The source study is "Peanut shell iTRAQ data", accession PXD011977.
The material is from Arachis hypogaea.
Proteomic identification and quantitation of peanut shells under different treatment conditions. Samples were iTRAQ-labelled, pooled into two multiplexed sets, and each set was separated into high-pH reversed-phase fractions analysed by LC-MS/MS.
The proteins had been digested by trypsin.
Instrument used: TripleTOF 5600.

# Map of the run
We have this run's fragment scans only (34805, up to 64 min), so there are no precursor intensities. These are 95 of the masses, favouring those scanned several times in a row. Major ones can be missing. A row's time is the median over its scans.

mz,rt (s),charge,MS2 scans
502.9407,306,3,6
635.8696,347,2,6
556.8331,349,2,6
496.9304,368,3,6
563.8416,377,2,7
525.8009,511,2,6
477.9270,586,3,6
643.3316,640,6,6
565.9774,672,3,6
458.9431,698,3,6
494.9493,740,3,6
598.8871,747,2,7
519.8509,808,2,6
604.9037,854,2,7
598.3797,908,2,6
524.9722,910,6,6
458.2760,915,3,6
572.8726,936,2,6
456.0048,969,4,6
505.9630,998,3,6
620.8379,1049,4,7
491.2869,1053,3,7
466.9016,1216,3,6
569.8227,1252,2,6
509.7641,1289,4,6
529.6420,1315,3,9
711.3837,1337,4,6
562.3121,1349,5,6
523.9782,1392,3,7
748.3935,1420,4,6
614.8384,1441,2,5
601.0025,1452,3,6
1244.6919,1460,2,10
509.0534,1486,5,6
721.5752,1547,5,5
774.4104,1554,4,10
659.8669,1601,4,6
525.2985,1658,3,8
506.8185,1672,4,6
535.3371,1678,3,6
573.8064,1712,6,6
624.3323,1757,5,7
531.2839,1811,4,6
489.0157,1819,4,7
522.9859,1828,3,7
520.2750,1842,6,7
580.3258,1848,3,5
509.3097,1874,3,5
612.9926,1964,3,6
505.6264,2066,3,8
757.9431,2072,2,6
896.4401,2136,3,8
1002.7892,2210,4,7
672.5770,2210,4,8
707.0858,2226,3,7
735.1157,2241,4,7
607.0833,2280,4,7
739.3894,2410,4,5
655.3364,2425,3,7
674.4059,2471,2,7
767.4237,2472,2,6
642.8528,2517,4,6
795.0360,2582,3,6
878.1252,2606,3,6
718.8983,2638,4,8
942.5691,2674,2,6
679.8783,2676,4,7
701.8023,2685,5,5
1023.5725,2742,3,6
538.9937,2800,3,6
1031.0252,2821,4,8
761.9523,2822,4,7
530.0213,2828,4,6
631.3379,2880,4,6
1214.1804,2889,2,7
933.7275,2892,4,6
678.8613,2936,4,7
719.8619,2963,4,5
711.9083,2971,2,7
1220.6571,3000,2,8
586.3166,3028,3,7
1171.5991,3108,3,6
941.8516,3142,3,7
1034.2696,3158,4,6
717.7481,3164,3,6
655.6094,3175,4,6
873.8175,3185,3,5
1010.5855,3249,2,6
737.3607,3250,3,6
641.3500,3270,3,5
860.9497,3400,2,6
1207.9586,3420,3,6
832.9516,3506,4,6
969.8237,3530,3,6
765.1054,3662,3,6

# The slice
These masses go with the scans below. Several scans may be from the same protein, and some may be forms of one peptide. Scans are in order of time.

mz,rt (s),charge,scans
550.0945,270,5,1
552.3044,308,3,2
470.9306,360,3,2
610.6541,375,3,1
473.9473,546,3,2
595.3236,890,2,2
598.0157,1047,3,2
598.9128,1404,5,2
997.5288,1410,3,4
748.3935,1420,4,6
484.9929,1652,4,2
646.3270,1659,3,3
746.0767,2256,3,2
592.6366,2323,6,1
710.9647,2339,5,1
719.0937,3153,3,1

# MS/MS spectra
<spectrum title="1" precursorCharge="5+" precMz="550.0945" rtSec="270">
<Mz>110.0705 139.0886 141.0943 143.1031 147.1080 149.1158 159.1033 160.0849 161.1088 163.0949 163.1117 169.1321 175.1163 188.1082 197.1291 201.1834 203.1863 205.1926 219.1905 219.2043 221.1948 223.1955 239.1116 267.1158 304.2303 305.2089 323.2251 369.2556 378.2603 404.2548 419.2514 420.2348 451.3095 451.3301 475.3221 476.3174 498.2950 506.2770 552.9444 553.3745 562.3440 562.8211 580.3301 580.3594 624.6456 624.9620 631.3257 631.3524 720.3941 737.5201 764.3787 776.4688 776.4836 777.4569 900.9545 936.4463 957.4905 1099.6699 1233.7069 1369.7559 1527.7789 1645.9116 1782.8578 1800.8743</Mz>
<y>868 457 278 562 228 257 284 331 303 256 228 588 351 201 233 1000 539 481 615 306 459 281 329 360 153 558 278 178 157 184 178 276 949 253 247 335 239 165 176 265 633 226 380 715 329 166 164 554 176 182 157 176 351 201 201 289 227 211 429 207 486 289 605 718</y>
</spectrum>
Best hit: [iTRAQ8plex]-K[iTRAQ8plex]EEEHHEESGAVPVEK[iTRAQ8plex] - near certain, 99%
Protein: Dehydrin (Ahy_A07g036249, A0A445CFL9)
Explained peaks: immonium H (110.0705); cleaved tag (305.2089); b1++ (369.2556); y1 (451.3095); b3++ (498.2950); b8+++ (552.9444); y2-H2O (562.3440); b4++ (562.8211); y2 (580.3594); b11+++ (624.6456); b5++ (631.3524); b1 (737.5201); y4 (776.4836); b10++ (900.9545); b11++ (936.4463); b7 (1527.7789); b10-H2O (1782.8578); b10 (1800.8743)

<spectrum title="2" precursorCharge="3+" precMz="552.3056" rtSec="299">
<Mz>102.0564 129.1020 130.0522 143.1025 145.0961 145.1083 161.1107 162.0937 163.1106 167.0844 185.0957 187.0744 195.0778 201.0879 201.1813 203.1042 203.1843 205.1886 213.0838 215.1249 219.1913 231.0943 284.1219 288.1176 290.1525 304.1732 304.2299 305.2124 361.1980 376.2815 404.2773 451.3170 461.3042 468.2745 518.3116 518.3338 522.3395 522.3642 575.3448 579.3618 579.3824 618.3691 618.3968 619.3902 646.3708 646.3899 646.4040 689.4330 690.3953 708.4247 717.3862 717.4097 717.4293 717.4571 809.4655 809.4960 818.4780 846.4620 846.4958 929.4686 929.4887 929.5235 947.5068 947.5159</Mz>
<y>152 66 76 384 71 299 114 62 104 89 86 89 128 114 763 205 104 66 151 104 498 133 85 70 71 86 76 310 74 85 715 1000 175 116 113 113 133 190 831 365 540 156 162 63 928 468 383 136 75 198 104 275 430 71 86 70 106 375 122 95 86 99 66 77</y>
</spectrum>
Best hit: [iTRAQ8plex]-VGGGAAETEGAK[iTRAQ8plex] - near certain, 99%
Protein: Seed biotin-containing protein SBP65 (Ahy_A08g039893, A0A445BXM6)
Explained peaks: immonium E (102.0564); int TEG (288.1176); cleaved tag (305.2124); a1 (376.2815); b1 (404.2773); y1 (451.3170); b2 (461.3042); b3 (518.3338); y2 (522.3642); b4 (575.3448); y3 (579.3824); b5 (646.3899); y4-H2O (690.3953); y4 (708.4247); b6 (717.4293); y5 (809.4655); b7 (846.4620); b8-H2O (929.4887); b8 (947.5068)

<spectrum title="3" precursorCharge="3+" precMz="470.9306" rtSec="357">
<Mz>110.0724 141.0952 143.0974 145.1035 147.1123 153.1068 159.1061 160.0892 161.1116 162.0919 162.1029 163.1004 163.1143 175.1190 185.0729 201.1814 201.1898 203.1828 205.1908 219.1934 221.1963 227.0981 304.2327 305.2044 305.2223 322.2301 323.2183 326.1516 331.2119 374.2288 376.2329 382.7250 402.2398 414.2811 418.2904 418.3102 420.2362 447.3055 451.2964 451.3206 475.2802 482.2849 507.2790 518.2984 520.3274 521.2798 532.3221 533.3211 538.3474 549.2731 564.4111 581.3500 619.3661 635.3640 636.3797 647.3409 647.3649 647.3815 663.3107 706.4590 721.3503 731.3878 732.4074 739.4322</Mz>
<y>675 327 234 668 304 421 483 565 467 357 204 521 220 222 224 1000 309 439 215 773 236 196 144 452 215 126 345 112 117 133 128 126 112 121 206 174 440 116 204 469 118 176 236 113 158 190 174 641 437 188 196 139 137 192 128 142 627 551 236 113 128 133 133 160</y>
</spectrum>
Best hit: [iTRAQ8plex]-IDNPESK[iTRAQ8plex] - likely, 75%; or another sequence or form - long shot, 25%
Protein: Beta-galactosidase (Ahy_B06g079846, A0A444YGA2), if the peptide is right
Explained peaks: y4++ (382.7250); b1 (418.2904); y1 (451.3206); b2 (533.3211); y2 (538.3474); a3 (619.3661); b3 (647.3649)

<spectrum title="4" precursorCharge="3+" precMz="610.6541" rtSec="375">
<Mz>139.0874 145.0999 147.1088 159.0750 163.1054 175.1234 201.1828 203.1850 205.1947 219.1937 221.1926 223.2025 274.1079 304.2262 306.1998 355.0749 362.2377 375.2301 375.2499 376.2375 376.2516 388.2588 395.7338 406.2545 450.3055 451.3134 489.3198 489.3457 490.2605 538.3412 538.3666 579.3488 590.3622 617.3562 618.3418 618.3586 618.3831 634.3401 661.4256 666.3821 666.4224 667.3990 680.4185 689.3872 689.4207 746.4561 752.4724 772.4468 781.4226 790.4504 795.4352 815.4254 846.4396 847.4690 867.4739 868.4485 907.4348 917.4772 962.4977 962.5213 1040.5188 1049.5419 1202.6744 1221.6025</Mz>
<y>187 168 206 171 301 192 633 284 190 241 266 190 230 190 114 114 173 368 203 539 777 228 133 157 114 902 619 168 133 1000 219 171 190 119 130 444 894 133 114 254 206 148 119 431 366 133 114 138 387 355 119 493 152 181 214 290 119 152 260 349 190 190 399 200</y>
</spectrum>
Best hit: [iTRAQ8plex]-AIEATGDSN[Deamidated]GASK[iTRAQ8plex] - toss-up, 50%; or another sequence or form - toss-up, 50%
Protein: H15 domain-containing protein (Ahy_A03g011320, A0A445DQF1), if the peptide is right
Explained peaks: b1 (376.2516); y1 (451.3134); y2 (538.3412); b3 (618.3831); b4 (689.4207); b5-H2O (772.4468); y5 (781.4226); b5 (790.4504); b6 (847.4690); b7 (962.5213); y8 (1040.5188); b8 (1049.5419); b10 (1221.6025)

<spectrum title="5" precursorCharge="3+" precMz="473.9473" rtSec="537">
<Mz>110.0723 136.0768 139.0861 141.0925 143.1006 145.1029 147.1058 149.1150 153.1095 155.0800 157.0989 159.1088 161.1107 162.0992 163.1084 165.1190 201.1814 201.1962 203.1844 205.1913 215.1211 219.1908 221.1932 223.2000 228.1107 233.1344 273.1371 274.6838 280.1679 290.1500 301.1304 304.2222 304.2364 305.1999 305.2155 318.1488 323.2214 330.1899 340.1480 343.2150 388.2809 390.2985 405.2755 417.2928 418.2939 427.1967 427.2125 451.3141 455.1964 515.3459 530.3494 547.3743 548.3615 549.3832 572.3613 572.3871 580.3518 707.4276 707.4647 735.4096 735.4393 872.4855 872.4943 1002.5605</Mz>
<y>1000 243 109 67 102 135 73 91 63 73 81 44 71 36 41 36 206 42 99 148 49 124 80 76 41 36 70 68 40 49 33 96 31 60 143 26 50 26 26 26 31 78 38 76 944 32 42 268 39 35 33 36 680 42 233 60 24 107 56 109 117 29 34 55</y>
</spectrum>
Best hit: [iTRAQ8plex]-LPGYHPK[iTRAQ8plex] - near certain, 99%
Protein: Dehydrin (Ahy_A07g036249, A0A445CFL9)
Explained peaks: immonium H (110.0723); immonium Y (136.0768); int PG (155.0800); y2++ (274.6838); y3++ (343.2150); a1 (390.2985); b1 (418.2939); y1 (451.3141); int PGYH (455.1964); b2 (515.3459); y2 (548.3615); b3 (572.3613); b4 (735.4393); b5 (872.4943); y6 (1002.5605)

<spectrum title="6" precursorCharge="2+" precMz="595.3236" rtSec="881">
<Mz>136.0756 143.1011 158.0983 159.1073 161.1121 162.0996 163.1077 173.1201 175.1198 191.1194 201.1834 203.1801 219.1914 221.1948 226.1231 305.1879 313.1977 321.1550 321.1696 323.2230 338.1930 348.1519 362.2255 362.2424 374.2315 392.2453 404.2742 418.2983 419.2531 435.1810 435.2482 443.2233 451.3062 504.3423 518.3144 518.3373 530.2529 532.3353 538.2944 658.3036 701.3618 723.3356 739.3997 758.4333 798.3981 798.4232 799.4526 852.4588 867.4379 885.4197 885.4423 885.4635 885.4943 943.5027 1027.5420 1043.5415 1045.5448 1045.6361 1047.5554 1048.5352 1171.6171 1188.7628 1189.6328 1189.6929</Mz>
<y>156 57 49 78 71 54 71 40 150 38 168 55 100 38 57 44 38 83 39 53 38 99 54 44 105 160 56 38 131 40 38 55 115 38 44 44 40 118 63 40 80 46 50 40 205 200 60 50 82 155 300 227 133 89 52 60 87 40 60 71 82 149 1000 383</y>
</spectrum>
Best hit: no reliable match

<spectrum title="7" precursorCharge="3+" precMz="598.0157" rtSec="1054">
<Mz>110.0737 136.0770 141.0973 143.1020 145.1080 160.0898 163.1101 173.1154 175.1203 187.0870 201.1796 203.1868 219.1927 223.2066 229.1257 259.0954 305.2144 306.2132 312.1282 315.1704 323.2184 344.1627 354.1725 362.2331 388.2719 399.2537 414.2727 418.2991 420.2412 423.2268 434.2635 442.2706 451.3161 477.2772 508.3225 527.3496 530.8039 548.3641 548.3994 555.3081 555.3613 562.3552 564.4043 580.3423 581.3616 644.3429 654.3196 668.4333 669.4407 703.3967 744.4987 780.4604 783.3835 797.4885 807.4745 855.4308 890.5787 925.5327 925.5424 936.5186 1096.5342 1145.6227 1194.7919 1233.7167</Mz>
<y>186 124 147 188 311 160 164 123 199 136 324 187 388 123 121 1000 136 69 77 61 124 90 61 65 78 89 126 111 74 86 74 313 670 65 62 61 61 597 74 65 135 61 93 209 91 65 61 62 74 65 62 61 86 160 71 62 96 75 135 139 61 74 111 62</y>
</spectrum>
Best hit: [iTRAQ8plex]-HLIEQYGVPK[iTRAQ8plex] - very likely, 95%
Protein: SUI1 domain-containing protein (Ahy_A08g040719, A0A445C052)
Explained peaks: immonium H (110.0737); immonium Y (136.0770); cleaved tag (305.2144); a1 (414.2727); y5++ (434.2635); b1 (442.2706); y1 (451.3161); y2 (548.3641); b2 (555.3613); b3 (668.4333); b4 (797.4885); b5 (925.5424); b7 (1145.6227)

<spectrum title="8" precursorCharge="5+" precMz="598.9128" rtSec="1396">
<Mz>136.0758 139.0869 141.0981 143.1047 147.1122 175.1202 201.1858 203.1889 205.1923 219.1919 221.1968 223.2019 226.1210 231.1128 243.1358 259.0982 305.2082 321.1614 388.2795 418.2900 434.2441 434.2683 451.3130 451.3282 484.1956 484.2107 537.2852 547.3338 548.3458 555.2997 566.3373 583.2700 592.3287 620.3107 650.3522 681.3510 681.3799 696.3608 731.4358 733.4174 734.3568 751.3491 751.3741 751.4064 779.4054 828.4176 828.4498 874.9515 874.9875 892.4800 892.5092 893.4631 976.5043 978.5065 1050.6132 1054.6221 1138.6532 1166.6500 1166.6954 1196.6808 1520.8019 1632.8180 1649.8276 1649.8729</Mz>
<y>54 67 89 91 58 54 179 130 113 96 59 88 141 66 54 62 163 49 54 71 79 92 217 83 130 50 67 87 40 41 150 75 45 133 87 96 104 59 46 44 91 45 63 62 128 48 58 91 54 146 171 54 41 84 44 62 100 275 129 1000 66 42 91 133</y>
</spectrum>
Best hit: [iTRAQ8plex]-EGENK[iTRAQ8plex]PQEEVIATEFDDK[iTRAQ8plex] - near certain, 99%
Protein: Dehydrin (Ahy_A07g036249, A0A445CFL9)
Explained peaks: cleaved tag (305.2082); b1 (434.2441); y1 (451.3130); int PQEE (484.1956); y2 (566.3373); int PQEEV (583.2700); a3 (592.3287); b3 (620.3107); y3 (681.3799); b4 (734.3568); y4 (828.4498); b10++ (874.9515); a5 (1138.6532); b5 (1166.6500); b8 (1520.8019); b9-NH3 (1632.8180); b9 (1649.8729)

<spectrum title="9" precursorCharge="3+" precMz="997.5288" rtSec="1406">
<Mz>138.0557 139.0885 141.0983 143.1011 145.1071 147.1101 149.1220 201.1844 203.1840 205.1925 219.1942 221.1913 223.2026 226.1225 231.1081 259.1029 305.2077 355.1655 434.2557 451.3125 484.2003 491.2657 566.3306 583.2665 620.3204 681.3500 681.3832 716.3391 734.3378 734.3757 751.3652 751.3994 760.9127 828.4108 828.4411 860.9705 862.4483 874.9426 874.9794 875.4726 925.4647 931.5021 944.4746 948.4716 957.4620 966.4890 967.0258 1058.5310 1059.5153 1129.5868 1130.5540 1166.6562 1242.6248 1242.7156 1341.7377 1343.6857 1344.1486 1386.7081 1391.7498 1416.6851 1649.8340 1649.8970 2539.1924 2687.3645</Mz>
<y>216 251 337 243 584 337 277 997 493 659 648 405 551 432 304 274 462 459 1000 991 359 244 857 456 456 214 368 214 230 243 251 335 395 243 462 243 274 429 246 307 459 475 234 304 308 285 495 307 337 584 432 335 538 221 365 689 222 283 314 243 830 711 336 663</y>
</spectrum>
The same neutral mass as scan 8, at another charge and at about the same time. Shared peaks include scan 8's b1, b3, b5, y1, y3 and y4.
Best hit: [iTRAQ8plex]-EGENK[iTRAQ8plex]PQEEVIATEFDDK[iTRAQ8plex] - near certain, 99%
Protein: Dehydrin (Ahy_A07g036249, A0A445CFL9)
Explained peaks: b1 (434.2557); y1 (451.3125); b3 (620.3204); y3 (681.3832); b4-H2O (716.3391); b4 (734.3757); b8++ (760.9127); y4 (828.4411); b10++ (874.9794); b11++ (931.5021); b12++ (967.0258); y6 (1058.5310); y7 (1129.5868); b5 (1166.6562); y9 (1341.7377); b7 (1391.7498); b9 (1649.8340)

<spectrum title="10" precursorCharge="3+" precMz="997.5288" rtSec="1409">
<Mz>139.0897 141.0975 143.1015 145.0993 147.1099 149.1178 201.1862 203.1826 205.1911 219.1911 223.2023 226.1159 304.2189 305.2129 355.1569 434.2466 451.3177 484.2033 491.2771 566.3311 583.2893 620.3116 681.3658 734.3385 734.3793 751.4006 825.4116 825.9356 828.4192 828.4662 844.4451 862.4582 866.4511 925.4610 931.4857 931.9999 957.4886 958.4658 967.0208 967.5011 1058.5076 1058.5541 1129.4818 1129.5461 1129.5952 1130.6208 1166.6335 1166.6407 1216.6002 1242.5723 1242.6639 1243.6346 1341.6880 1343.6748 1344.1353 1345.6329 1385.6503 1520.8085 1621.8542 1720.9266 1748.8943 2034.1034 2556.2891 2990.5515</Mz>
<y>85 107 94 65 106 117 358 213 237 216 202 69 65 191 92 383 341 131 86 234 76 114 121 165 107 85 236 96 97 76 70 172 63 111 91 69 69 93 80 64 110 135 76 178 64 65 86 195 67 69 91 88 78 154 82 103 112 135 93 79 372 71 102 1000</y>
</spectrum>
Same precursor as scan 9 and at about the same time. Shared peaks include scan 9's b1, b3, b5, b11++, b12++, y1 and y6.
Best hit: [iTRAQ8plex]-EGENK[iTRAQ8plex]PQEEVIATEFDDK[iTRAQ8plex] - near certain, 99%
Protein: Dehydrin (Ahy_A07g036249, A0A445CFL9)
Explained peaks: cleaved tag (305.2129); int PQE (355.1569); b1 (434.2466); y1 (451.3177); int PQEE (484.2033); b2 (491.2771); y2 (566.3311); b3 (620.3116); y3 (681.3658); b9++ (825.4116); y4 (828.4192); b10-NH3++ (866.4511); b11++ (931.4857); y5 (957.4886); b12++ (967.0208); y6 (1058.5076); y7 (1129.5461); b5 (1166.6407); y8 (1242.6639); y9 (1341.6880); b8 (1520.8085); a10 (1720.9266); b10 (1748.8943); b13 (2034.1034); prec (2990.5515)

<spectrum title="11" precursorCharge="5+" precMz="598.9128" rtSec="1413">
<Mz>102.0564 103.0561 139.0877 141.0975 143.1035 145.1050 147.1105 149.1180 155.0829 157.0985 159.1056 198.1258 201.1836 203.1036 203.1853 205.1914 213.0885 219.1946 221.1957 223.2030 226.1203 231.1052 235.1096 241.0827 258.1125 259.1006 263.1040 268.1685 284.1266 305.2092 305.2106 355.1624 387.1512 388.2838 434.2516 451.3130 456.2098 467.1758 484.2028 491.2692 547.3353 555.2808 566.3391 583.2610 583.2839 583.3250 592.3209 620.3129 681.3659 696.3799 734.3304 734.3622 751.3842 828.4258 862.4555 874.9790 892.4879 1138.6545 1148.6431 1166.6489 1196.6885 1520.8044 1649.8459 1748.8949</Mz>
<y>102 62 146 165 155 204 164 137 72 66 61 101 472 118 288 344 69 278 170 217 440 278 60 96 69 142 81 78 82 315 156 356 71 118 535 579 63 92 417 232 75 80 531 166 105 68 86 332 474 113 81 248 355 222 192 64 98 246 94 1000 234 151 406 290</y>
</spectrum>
Same precursor as scan 8 and at about the same time. Shared peaks include that scan's b3, b4, b5, b8, b9, y1, y2 and y3.
Best hit: [iTRAQ8plex]-EGENK[iTRAQ8plex]PQEEVIATEFDDK[iTRAQ8plex] - near certain, 99%
Protein: Dehydrin (Ahy_A07g036249, A0A445CFL9)
Explained peaks: cleaved tag (305.2092); b1 (434.2516); y1 (451.3130); b2 (491.2692); y2 (566.3391); a3 (592.3209); b3 (620.3129); y3 (681.3659); b7++ (696.3799); b4 (734.3622); y4 (828.4258); a5 (1138.6545); b5-H2O (1148.6431); b5 (1166.6489); b8 (1520.8044); b9 (1649.8459); b10 (1748.8949)

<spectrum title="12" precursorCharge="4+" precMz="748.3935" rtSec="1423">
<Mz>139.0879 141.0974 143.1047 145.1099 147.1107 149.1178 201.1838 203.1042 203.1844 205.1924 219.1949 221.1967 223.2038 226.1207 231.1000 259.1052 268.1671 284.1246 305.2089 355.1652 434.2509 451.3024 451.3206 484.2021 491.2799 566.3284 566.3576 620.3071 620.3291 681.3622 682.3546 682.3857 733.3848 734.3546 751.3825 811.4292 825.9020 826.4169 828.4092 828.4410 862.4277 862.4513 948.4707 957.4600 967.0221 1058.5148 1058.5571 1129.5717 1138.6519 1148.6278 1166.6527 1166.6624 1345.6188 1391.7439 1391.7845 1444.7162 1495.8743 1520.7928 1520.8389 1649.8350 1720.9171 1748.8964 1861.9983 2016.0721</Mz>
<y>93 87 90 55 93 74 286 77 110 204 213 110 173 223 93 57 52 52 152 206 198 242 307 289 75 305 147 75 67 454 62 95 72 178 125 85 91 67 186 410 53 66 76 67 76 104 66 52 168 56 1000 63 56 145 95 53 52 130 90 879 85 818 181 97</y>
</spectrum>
Same neutral mass as scan 8, at another charge and at about the same time. The peaks in common include that scan's b1, b4, b5, y1 and y4.
Best hit: [iTRAQ8plex]-EGENK[iTRAQ8plex]PQEEVIATEFDDK[iTRAQ8plex] - near certain, 99%
Protein: Dehydrin (Ahy_A07g036249, A0A445CFL9)
Explained peaks: cleaved tag (305.2089); b1 (434.2509); y1 (451.3206); int PQEE (484.2021); b2 (491.2799); b3 (620.3291); y3 (681.3622); b4 (734.3546); y4-NH3 (811.4292); y4 (828.4410); b12++ (967.0221); y6 (1058.5148); y7 (1129.5717); b5 (1166.6624); b7 (1391.7845); b8 (1520.8389); b9 (1649.8350); a10 (1720.9171); b10 (1748.8964); b11 (1861.9983); b13-H2O (2016.0721)

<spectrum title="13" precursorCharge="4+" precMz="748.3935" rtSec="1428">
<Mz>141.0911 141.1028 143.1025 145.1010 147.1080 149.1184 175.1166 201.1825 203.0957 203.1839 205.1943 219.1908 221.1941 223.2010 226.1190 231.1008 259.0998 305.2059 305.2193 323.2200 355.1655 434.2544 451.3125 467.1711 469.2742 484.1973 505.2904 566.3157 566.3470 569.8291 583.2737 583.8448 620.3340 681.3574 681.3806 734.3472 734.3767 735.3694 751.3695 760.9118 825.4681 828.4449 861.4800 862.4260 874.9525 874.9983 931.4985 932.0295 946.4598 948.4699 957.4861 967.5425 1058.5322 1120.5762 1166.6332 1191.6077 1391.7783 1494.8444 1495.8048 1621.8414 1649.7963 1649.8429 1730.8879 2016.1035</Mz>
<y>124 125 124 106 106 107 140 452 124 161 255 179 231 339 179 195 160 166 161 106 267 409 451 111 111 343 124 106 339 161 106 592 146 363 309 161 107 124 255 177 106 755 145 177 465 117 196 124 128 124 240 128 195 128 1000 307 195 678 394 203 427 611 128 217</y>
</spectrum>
Same precursor as scan 12 and at about the same time. The peaks in common include scan 12's b1, b7, b9, y1, y4 and y6.
Best hit: [iTRAQ8plex]-EGENK[iTRAQ8plex]PQEEVIATEFDDK[iTRAQ8plex] - near certain, 99%
Protein: Dehydrin (Ahy_A07g036249, A0A445CFL9)
Explained peaks: b1 (434.2544); y1 (451.3125); y2 (566.3470); int PQEEV (583.2737); b5++ (583.8448); y3 (681.3806); b4 (734.3767); b8++ (760.9118); y4 (828.4449); b10++ (874.9525); b11++ (931.4985); y5 (957.4861); y6 (1058.5322); b7 (1391.7783); b9 (1649.8429); b10-H2O (1730.8879); b13-H2O (2016.1035)

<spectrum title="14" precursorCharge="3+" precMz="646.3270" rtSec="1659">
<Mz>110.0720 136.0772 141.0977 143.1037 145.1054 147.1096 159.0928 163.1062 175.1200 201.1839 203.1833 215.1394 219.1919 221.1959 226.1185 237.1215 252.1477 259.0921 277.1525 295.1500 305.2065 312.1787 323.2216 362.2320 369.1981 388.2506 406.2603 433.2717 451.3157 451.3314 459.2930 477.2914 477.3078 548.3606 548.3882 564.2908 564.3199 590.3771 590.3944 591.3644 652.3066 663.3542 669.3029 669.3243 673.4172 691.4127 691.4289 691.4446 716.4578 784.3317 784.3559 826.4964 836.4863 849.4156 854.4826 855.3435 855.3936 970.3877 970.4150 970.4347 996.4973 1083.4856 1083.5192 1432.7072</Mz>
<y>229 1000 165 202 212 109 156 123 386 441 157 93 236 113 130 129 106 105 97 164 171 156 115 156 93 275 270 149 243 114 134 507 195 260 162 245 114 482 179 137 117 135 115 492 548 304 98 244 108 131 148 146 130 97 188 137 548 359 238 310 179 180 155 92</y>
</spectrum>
Best hit: [iTRAQ8plex]-TALTYIDADGNWHR - toss-up, 50%; or [iTRAQ8plex]-TAITYIDADGNWHR - toss-up, 50%
Mass alone cannot separate the I and L versions.
Protein: Plasma membrane ATPase (Ahy_A04g020463, A0A445DHT1)
Explained peaks (first sequence): immonium H (110.0720); immonium Y (136.0772); immonium W (159.0928); y1 (175.1200); int LT (215.1394); int YI (277.1525); y2-NH3 (295.1500); y2 (312.1787); b1 (406.2603); b2-H2O (459.2930); b2 (477.2914); b3 (590.3771); y5-NH3 (652.3066); y5 (669.3243); b4-H2O (673.4172); b4 (691.4289); y6 (784.3559); a5 (826.4964); b5-H2O (836.4863); b5 (854.4826); y7 (855.3936); y8 (970.4150); y9 (1083.4856)

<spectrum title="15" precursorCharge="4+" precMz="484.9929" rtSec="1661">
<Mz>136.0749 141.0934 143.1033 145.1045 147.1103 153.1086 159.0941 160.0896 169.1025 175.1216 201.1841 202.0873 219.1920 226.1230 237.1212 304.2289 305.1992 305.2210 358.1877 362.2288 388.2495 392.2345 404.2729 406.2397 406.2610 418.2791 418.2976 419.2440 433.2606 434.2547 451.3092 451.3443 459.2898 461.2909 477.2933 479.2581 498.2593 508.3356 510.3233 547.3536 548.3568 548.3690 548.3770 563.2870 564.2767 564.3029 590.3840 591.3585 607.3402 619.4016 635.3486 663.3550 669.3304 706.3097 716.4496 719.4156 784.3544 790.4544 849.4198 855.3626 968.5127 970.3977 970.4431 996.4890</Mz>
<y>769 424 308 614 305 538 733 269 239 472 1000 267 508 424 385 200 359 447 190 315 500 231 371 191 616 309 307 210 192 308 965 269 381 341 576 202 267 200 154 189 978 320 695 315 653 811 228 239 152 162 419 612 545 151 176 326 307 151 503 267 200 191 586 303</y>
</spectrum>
Best hit: [iTRAQ8plex]-TALTYIDADGNWHR - toss-up, 50%; or [iTRAQ8plex]-TAITYIDADGNWHR - toss-up, 50%
Mass alone cannot separate the I and L versions.
Protein: Plasma membrane ATPase (Ahy_A04g020463, A0A445DHT1)
Explained peaks (first sequence): immonium Y (136.0749); immonium W (159.0941); y1 (175.1216); b1 (406.2610); b2-H2O (459.2898); b2 (477.2933); y3 (498.2593); b3 (590.3840); y5 (669.3304); y6 (784.3544); y8 (970.3977)

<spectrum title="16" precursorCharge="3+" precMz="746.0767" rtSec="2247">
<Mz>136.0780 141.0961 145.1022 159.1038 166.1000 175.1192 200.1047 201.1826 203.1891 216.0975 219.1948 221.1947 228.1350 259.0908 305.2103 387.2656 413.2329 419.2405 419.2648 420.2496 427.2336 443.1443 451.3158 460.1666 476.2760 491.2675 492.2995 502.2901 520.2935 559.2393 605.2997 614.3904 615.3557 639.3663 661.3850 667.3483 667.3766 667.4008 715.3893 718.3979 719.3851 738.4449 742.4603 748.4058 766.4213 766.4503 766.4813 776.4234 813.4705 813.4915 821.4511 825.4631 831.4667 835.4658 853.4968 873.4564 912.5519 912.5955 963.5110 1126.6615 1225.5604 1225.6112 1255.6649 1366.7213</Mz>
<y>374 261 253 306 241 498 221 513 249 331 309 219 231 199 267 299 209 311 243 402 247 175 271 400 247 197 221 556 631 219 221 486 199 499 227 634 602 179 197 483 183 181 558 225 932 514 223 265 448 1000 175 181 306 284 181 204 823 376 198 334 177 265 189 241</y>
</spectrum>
Best hit: [iTRAQ8plex]-NTFVSQEDVVAQNIVIR - near certain, 99%
Protein: ATP-dependent 6-phosphofructokinase (PFK, A0A445BGX7)
Explained peaks: y1 (175.1192); cleaved tag (305.2103); y3 (387.2656); int AQNI (427.2336); int SQED (460.1666); a2 (492.2995); b2-H2O (502.2901); b2 (520.2935); y5 (614.3904); a3 (639.3663); b3 (667.3766); a4 (738.4449); y6 (742.4603); b4 (766.4503); y14-H2O++ (776.4234); y7 (813.4915); b5-H2O (835.4658); y8 (912.5519); b6-H2O (963.5110); y10 (1126.6615); b8 (1225.6112); y12-NH3 (1366.7213)

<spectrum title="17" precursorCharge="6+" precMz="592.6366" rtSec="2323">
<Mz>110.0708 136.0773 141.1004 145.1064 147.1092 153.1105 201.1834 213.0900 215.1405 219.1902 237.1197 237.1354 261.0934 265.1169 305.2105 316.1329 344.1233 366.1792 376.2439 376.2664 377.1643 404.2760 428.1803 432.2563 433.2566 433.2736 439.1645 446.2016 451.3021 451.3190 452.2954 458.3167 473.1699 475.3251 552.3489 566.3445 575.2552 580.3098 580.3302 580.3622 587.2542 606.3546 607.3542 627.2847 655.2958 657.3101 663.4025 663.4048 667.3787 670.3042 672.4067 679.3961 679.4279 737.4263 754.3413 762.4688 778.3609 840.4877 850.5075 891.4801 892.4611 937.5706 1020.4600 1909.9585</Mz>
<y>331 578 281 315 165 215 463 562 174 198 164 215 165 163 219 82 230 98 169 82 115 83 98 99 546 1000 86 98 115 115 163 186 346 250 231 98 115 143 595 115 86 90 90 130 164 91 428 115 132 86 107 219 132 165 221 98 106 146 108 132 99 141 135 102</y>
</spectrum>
Best hit: [iTRAQ8plex]-QFVPDMEITYIPEGSHFVHEQVPDK[iTRAQ8plex] - very likely, 90%
Protein: AB hydrolase-1 domain-containing protein (Ahy_B03g066876, A0A445A5E1)
Explained peaks: immonium H (110.0708); immonium Y (136.0773); cleaved tag (305.2105); int VHE (366.1792); b1 (433.2736); y1 (451.3190); int PDME (473.1699); a2 (552.3489); y2 (566.3445); b2 (580.3302); y3 (663.4025); b3 (679.3961); y4 (762.4688); b5 (891.4801); y14 (1909.9585)

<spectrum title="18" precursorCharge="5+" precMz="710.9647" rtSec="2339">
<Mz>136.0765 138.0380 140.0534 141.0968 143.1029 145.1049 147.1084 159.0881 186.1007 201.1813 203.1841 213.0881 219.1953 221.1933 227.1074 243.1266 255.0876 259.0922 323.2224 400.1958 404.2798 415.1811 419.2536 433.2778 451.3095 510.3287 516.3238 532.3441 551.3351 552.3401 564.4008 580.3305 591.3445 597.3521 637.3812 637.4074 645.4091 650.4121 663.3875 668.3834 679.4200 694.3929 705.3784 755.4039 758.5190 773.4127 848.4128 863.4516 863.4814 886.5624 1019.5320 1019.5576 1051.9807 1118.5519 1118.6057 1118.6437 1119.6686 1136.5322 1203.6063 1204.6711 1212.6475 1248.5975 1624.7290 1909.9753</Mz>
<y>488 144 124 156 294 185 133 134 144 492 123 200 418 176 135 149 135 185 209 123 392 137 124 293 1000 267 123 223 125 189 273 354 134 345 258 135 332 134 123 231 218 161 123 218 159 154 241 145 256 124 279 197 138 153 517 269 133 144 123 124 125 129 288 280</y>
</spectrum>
Same neutral mass as scan 17, in a different charge state and at about the same time. Shared peaks include that scan's b1, b2, y1, y3 and y14.
Best hit: [iTRAQ8plex]-QFVPDMEITYIPEGSHFVHEQVPDK[iTRAQ8plex] - very likely, 90%
Protein: AB hydrolase-1 domain-containing protein (Ahy_B03g066876, A0A445A5E1)
Explained peaks: immonium Y (136.0765); b1 (433.2778); y1 (451.3095); a2 (552.3401); b2 (580.3305); y3 (663.3875); b3 (679.4200); y6 (1019.5576); y14 (1909.9753)

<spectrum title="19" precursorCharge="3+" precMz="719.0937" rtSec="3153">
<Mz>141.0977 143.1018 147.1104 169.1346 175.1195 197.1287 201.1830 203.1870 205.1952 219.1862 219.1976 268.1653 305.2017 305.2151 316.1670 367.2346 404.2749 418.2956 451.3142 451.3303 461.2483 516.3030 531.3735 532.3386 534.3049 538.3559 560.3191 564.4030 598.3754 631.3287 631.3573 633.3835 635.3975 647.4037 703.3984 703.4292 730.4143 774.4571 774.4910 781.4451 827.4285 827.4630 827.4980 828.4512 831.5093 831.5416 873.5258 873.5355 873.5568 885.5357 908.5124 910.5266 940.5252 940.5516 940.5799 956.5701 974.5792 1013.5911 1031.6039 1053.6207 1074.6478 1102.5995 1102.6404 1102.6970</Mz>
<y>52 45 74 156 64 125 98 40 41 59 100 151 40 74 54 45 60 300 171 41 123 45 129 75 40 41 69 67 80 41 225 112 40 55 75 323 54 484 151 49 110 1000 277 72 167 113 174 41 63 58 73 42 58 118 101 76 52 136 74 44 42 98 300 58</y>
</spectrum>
Best hit: [iTRAQ8plex]-ILGDAVTGAIIPVAVGATGR - near certain, 99%
Protein: H15 domain-containing protein (Ahy_B05g075290, A0A444Z0V8)
Explained peaks: int PV-CO (169.1346); y1 (175.1195); int PV (197.1287); int PVA (268.1653); y3-NH3 (316.1670); int PVAV (367.2346); b1 (418.2956); y5 (461.2483); b2 (531.3735); y6 (560.3191); y7 (631.3573); b4 (703.4292); y8 (730.4143); b5 (774.4571); y9 (827.4630); b6 (873.5355); y10 (940.5516); b7-H2O (956.5701); b7 (974.5792); b8-H2O (1013.5911); b8 (1031.6039); y11 (1053.6207); a9 (1074.6478); b9 (1102.6404)

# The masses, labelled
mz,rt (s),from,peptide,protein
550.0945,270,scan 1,[iTRAQ8plex]-K[iTRAQ8plex]EEEHHEESGAVPVEK[iTRAQ8plex],Dehydrin (A0A445CFL9)
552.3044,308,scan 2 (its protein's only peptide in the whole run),[iTRAQ8plex]-VGGGAAETEGAK[iTRAQ8plex],Seed biotin-containing protein SBP65 (A0A445BXM6) (rests on one peptide)
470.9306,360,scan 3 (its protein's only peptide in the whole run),[iTRAQ8plex]-IDNPESK[iTRAQ8plex] (uncertain),"Beta-galactosidase (A0A444YGA2), if the peptide is right (rests on one peptide)"
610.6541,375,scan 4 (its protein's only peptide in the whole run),[iTRAQ8plex]-AIEATGDSN[Deamidated]GASK[iTRAQ8plex] (only a guess),"H15 domain-containing protein (A0A445DQF1), if the peptide is right (rests on one peptide)"
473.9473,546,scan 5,[iTRAQ8plex]-LPGYHPK[iTRAQ8plex],Dehydrin (A0A445CFL9)
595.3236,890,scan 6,unassigned,-
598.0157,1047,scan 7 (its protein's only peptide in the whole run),[iTRAQ8plex]-HLIEQYGVPK[iTRAQ8plex],SUI1 domain-containing protein (A0A445C052) (rests on one peptide)
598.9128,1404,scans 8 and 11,[iTRAQ8plex]-EGENK[iTRAQ8plex]PQEEVIATEFDDK[iTRAQ8plex],Dehydrin (A0A445CFL9)
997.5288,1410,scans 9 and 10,[iTRAQ8plex]-EGENK[iTRAQ8plex]PQEEVIATEFDDK[iTRAQ8plex],Dehydrin (A0A445CFL9)
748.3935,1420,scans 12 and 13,[iTRAQ8plex]-EGENK[iTRAQ8plex]PQEEVIATEFDDK[iTRAQ8plex],Dehydrin (A0A445CFL9)
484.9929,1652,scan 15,[iTRAQ8plex]-TALTYIDADGNWHR (I or L uncertain),Plasma membrane ATPase (A0A445DHT1)
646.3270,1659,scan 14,[iTRAQ8plex]-TALTYIDADGNWHR (I or L uncertain),Plasma membrane ATPase (A0A445DHT1)
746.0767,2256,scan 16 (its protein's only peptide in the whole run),[iTRAQ8plex]-NTFVSQEDVVAQNIVIR,PFK (rests on one peptide)
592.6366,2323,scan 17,[iTRAQ8plex]-QFVPDMEITYIPEGSHFVHEQVPDK[iTRAQ8plex],AB hydrolase-1 domain-containing protein (A0A445A5E1)
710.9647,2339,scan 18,[iTRAQ8plex]-QFVPDMEITYIPEGSHFVHEQVPDK[iTRAQ8plex],AB hydrolase-1 domain-containing protein (A0A445A5E1)
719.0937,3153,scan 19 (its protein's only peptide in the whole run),[iTRAQ8plex]-ILGDAVTGAIIPVAVGATGR,H15 domain-containing protein (A0A444Z0V8) (rests on one peptide)

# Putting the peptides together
- Scans 1, 5, 8, 9, 10, 11, 12 and 13: 3 peptides of Dehydrin (Ahy_A07g036249, A0A445CFL9). These scans cover residues 33-50, 112-127 and 204-210 of its 224 residues.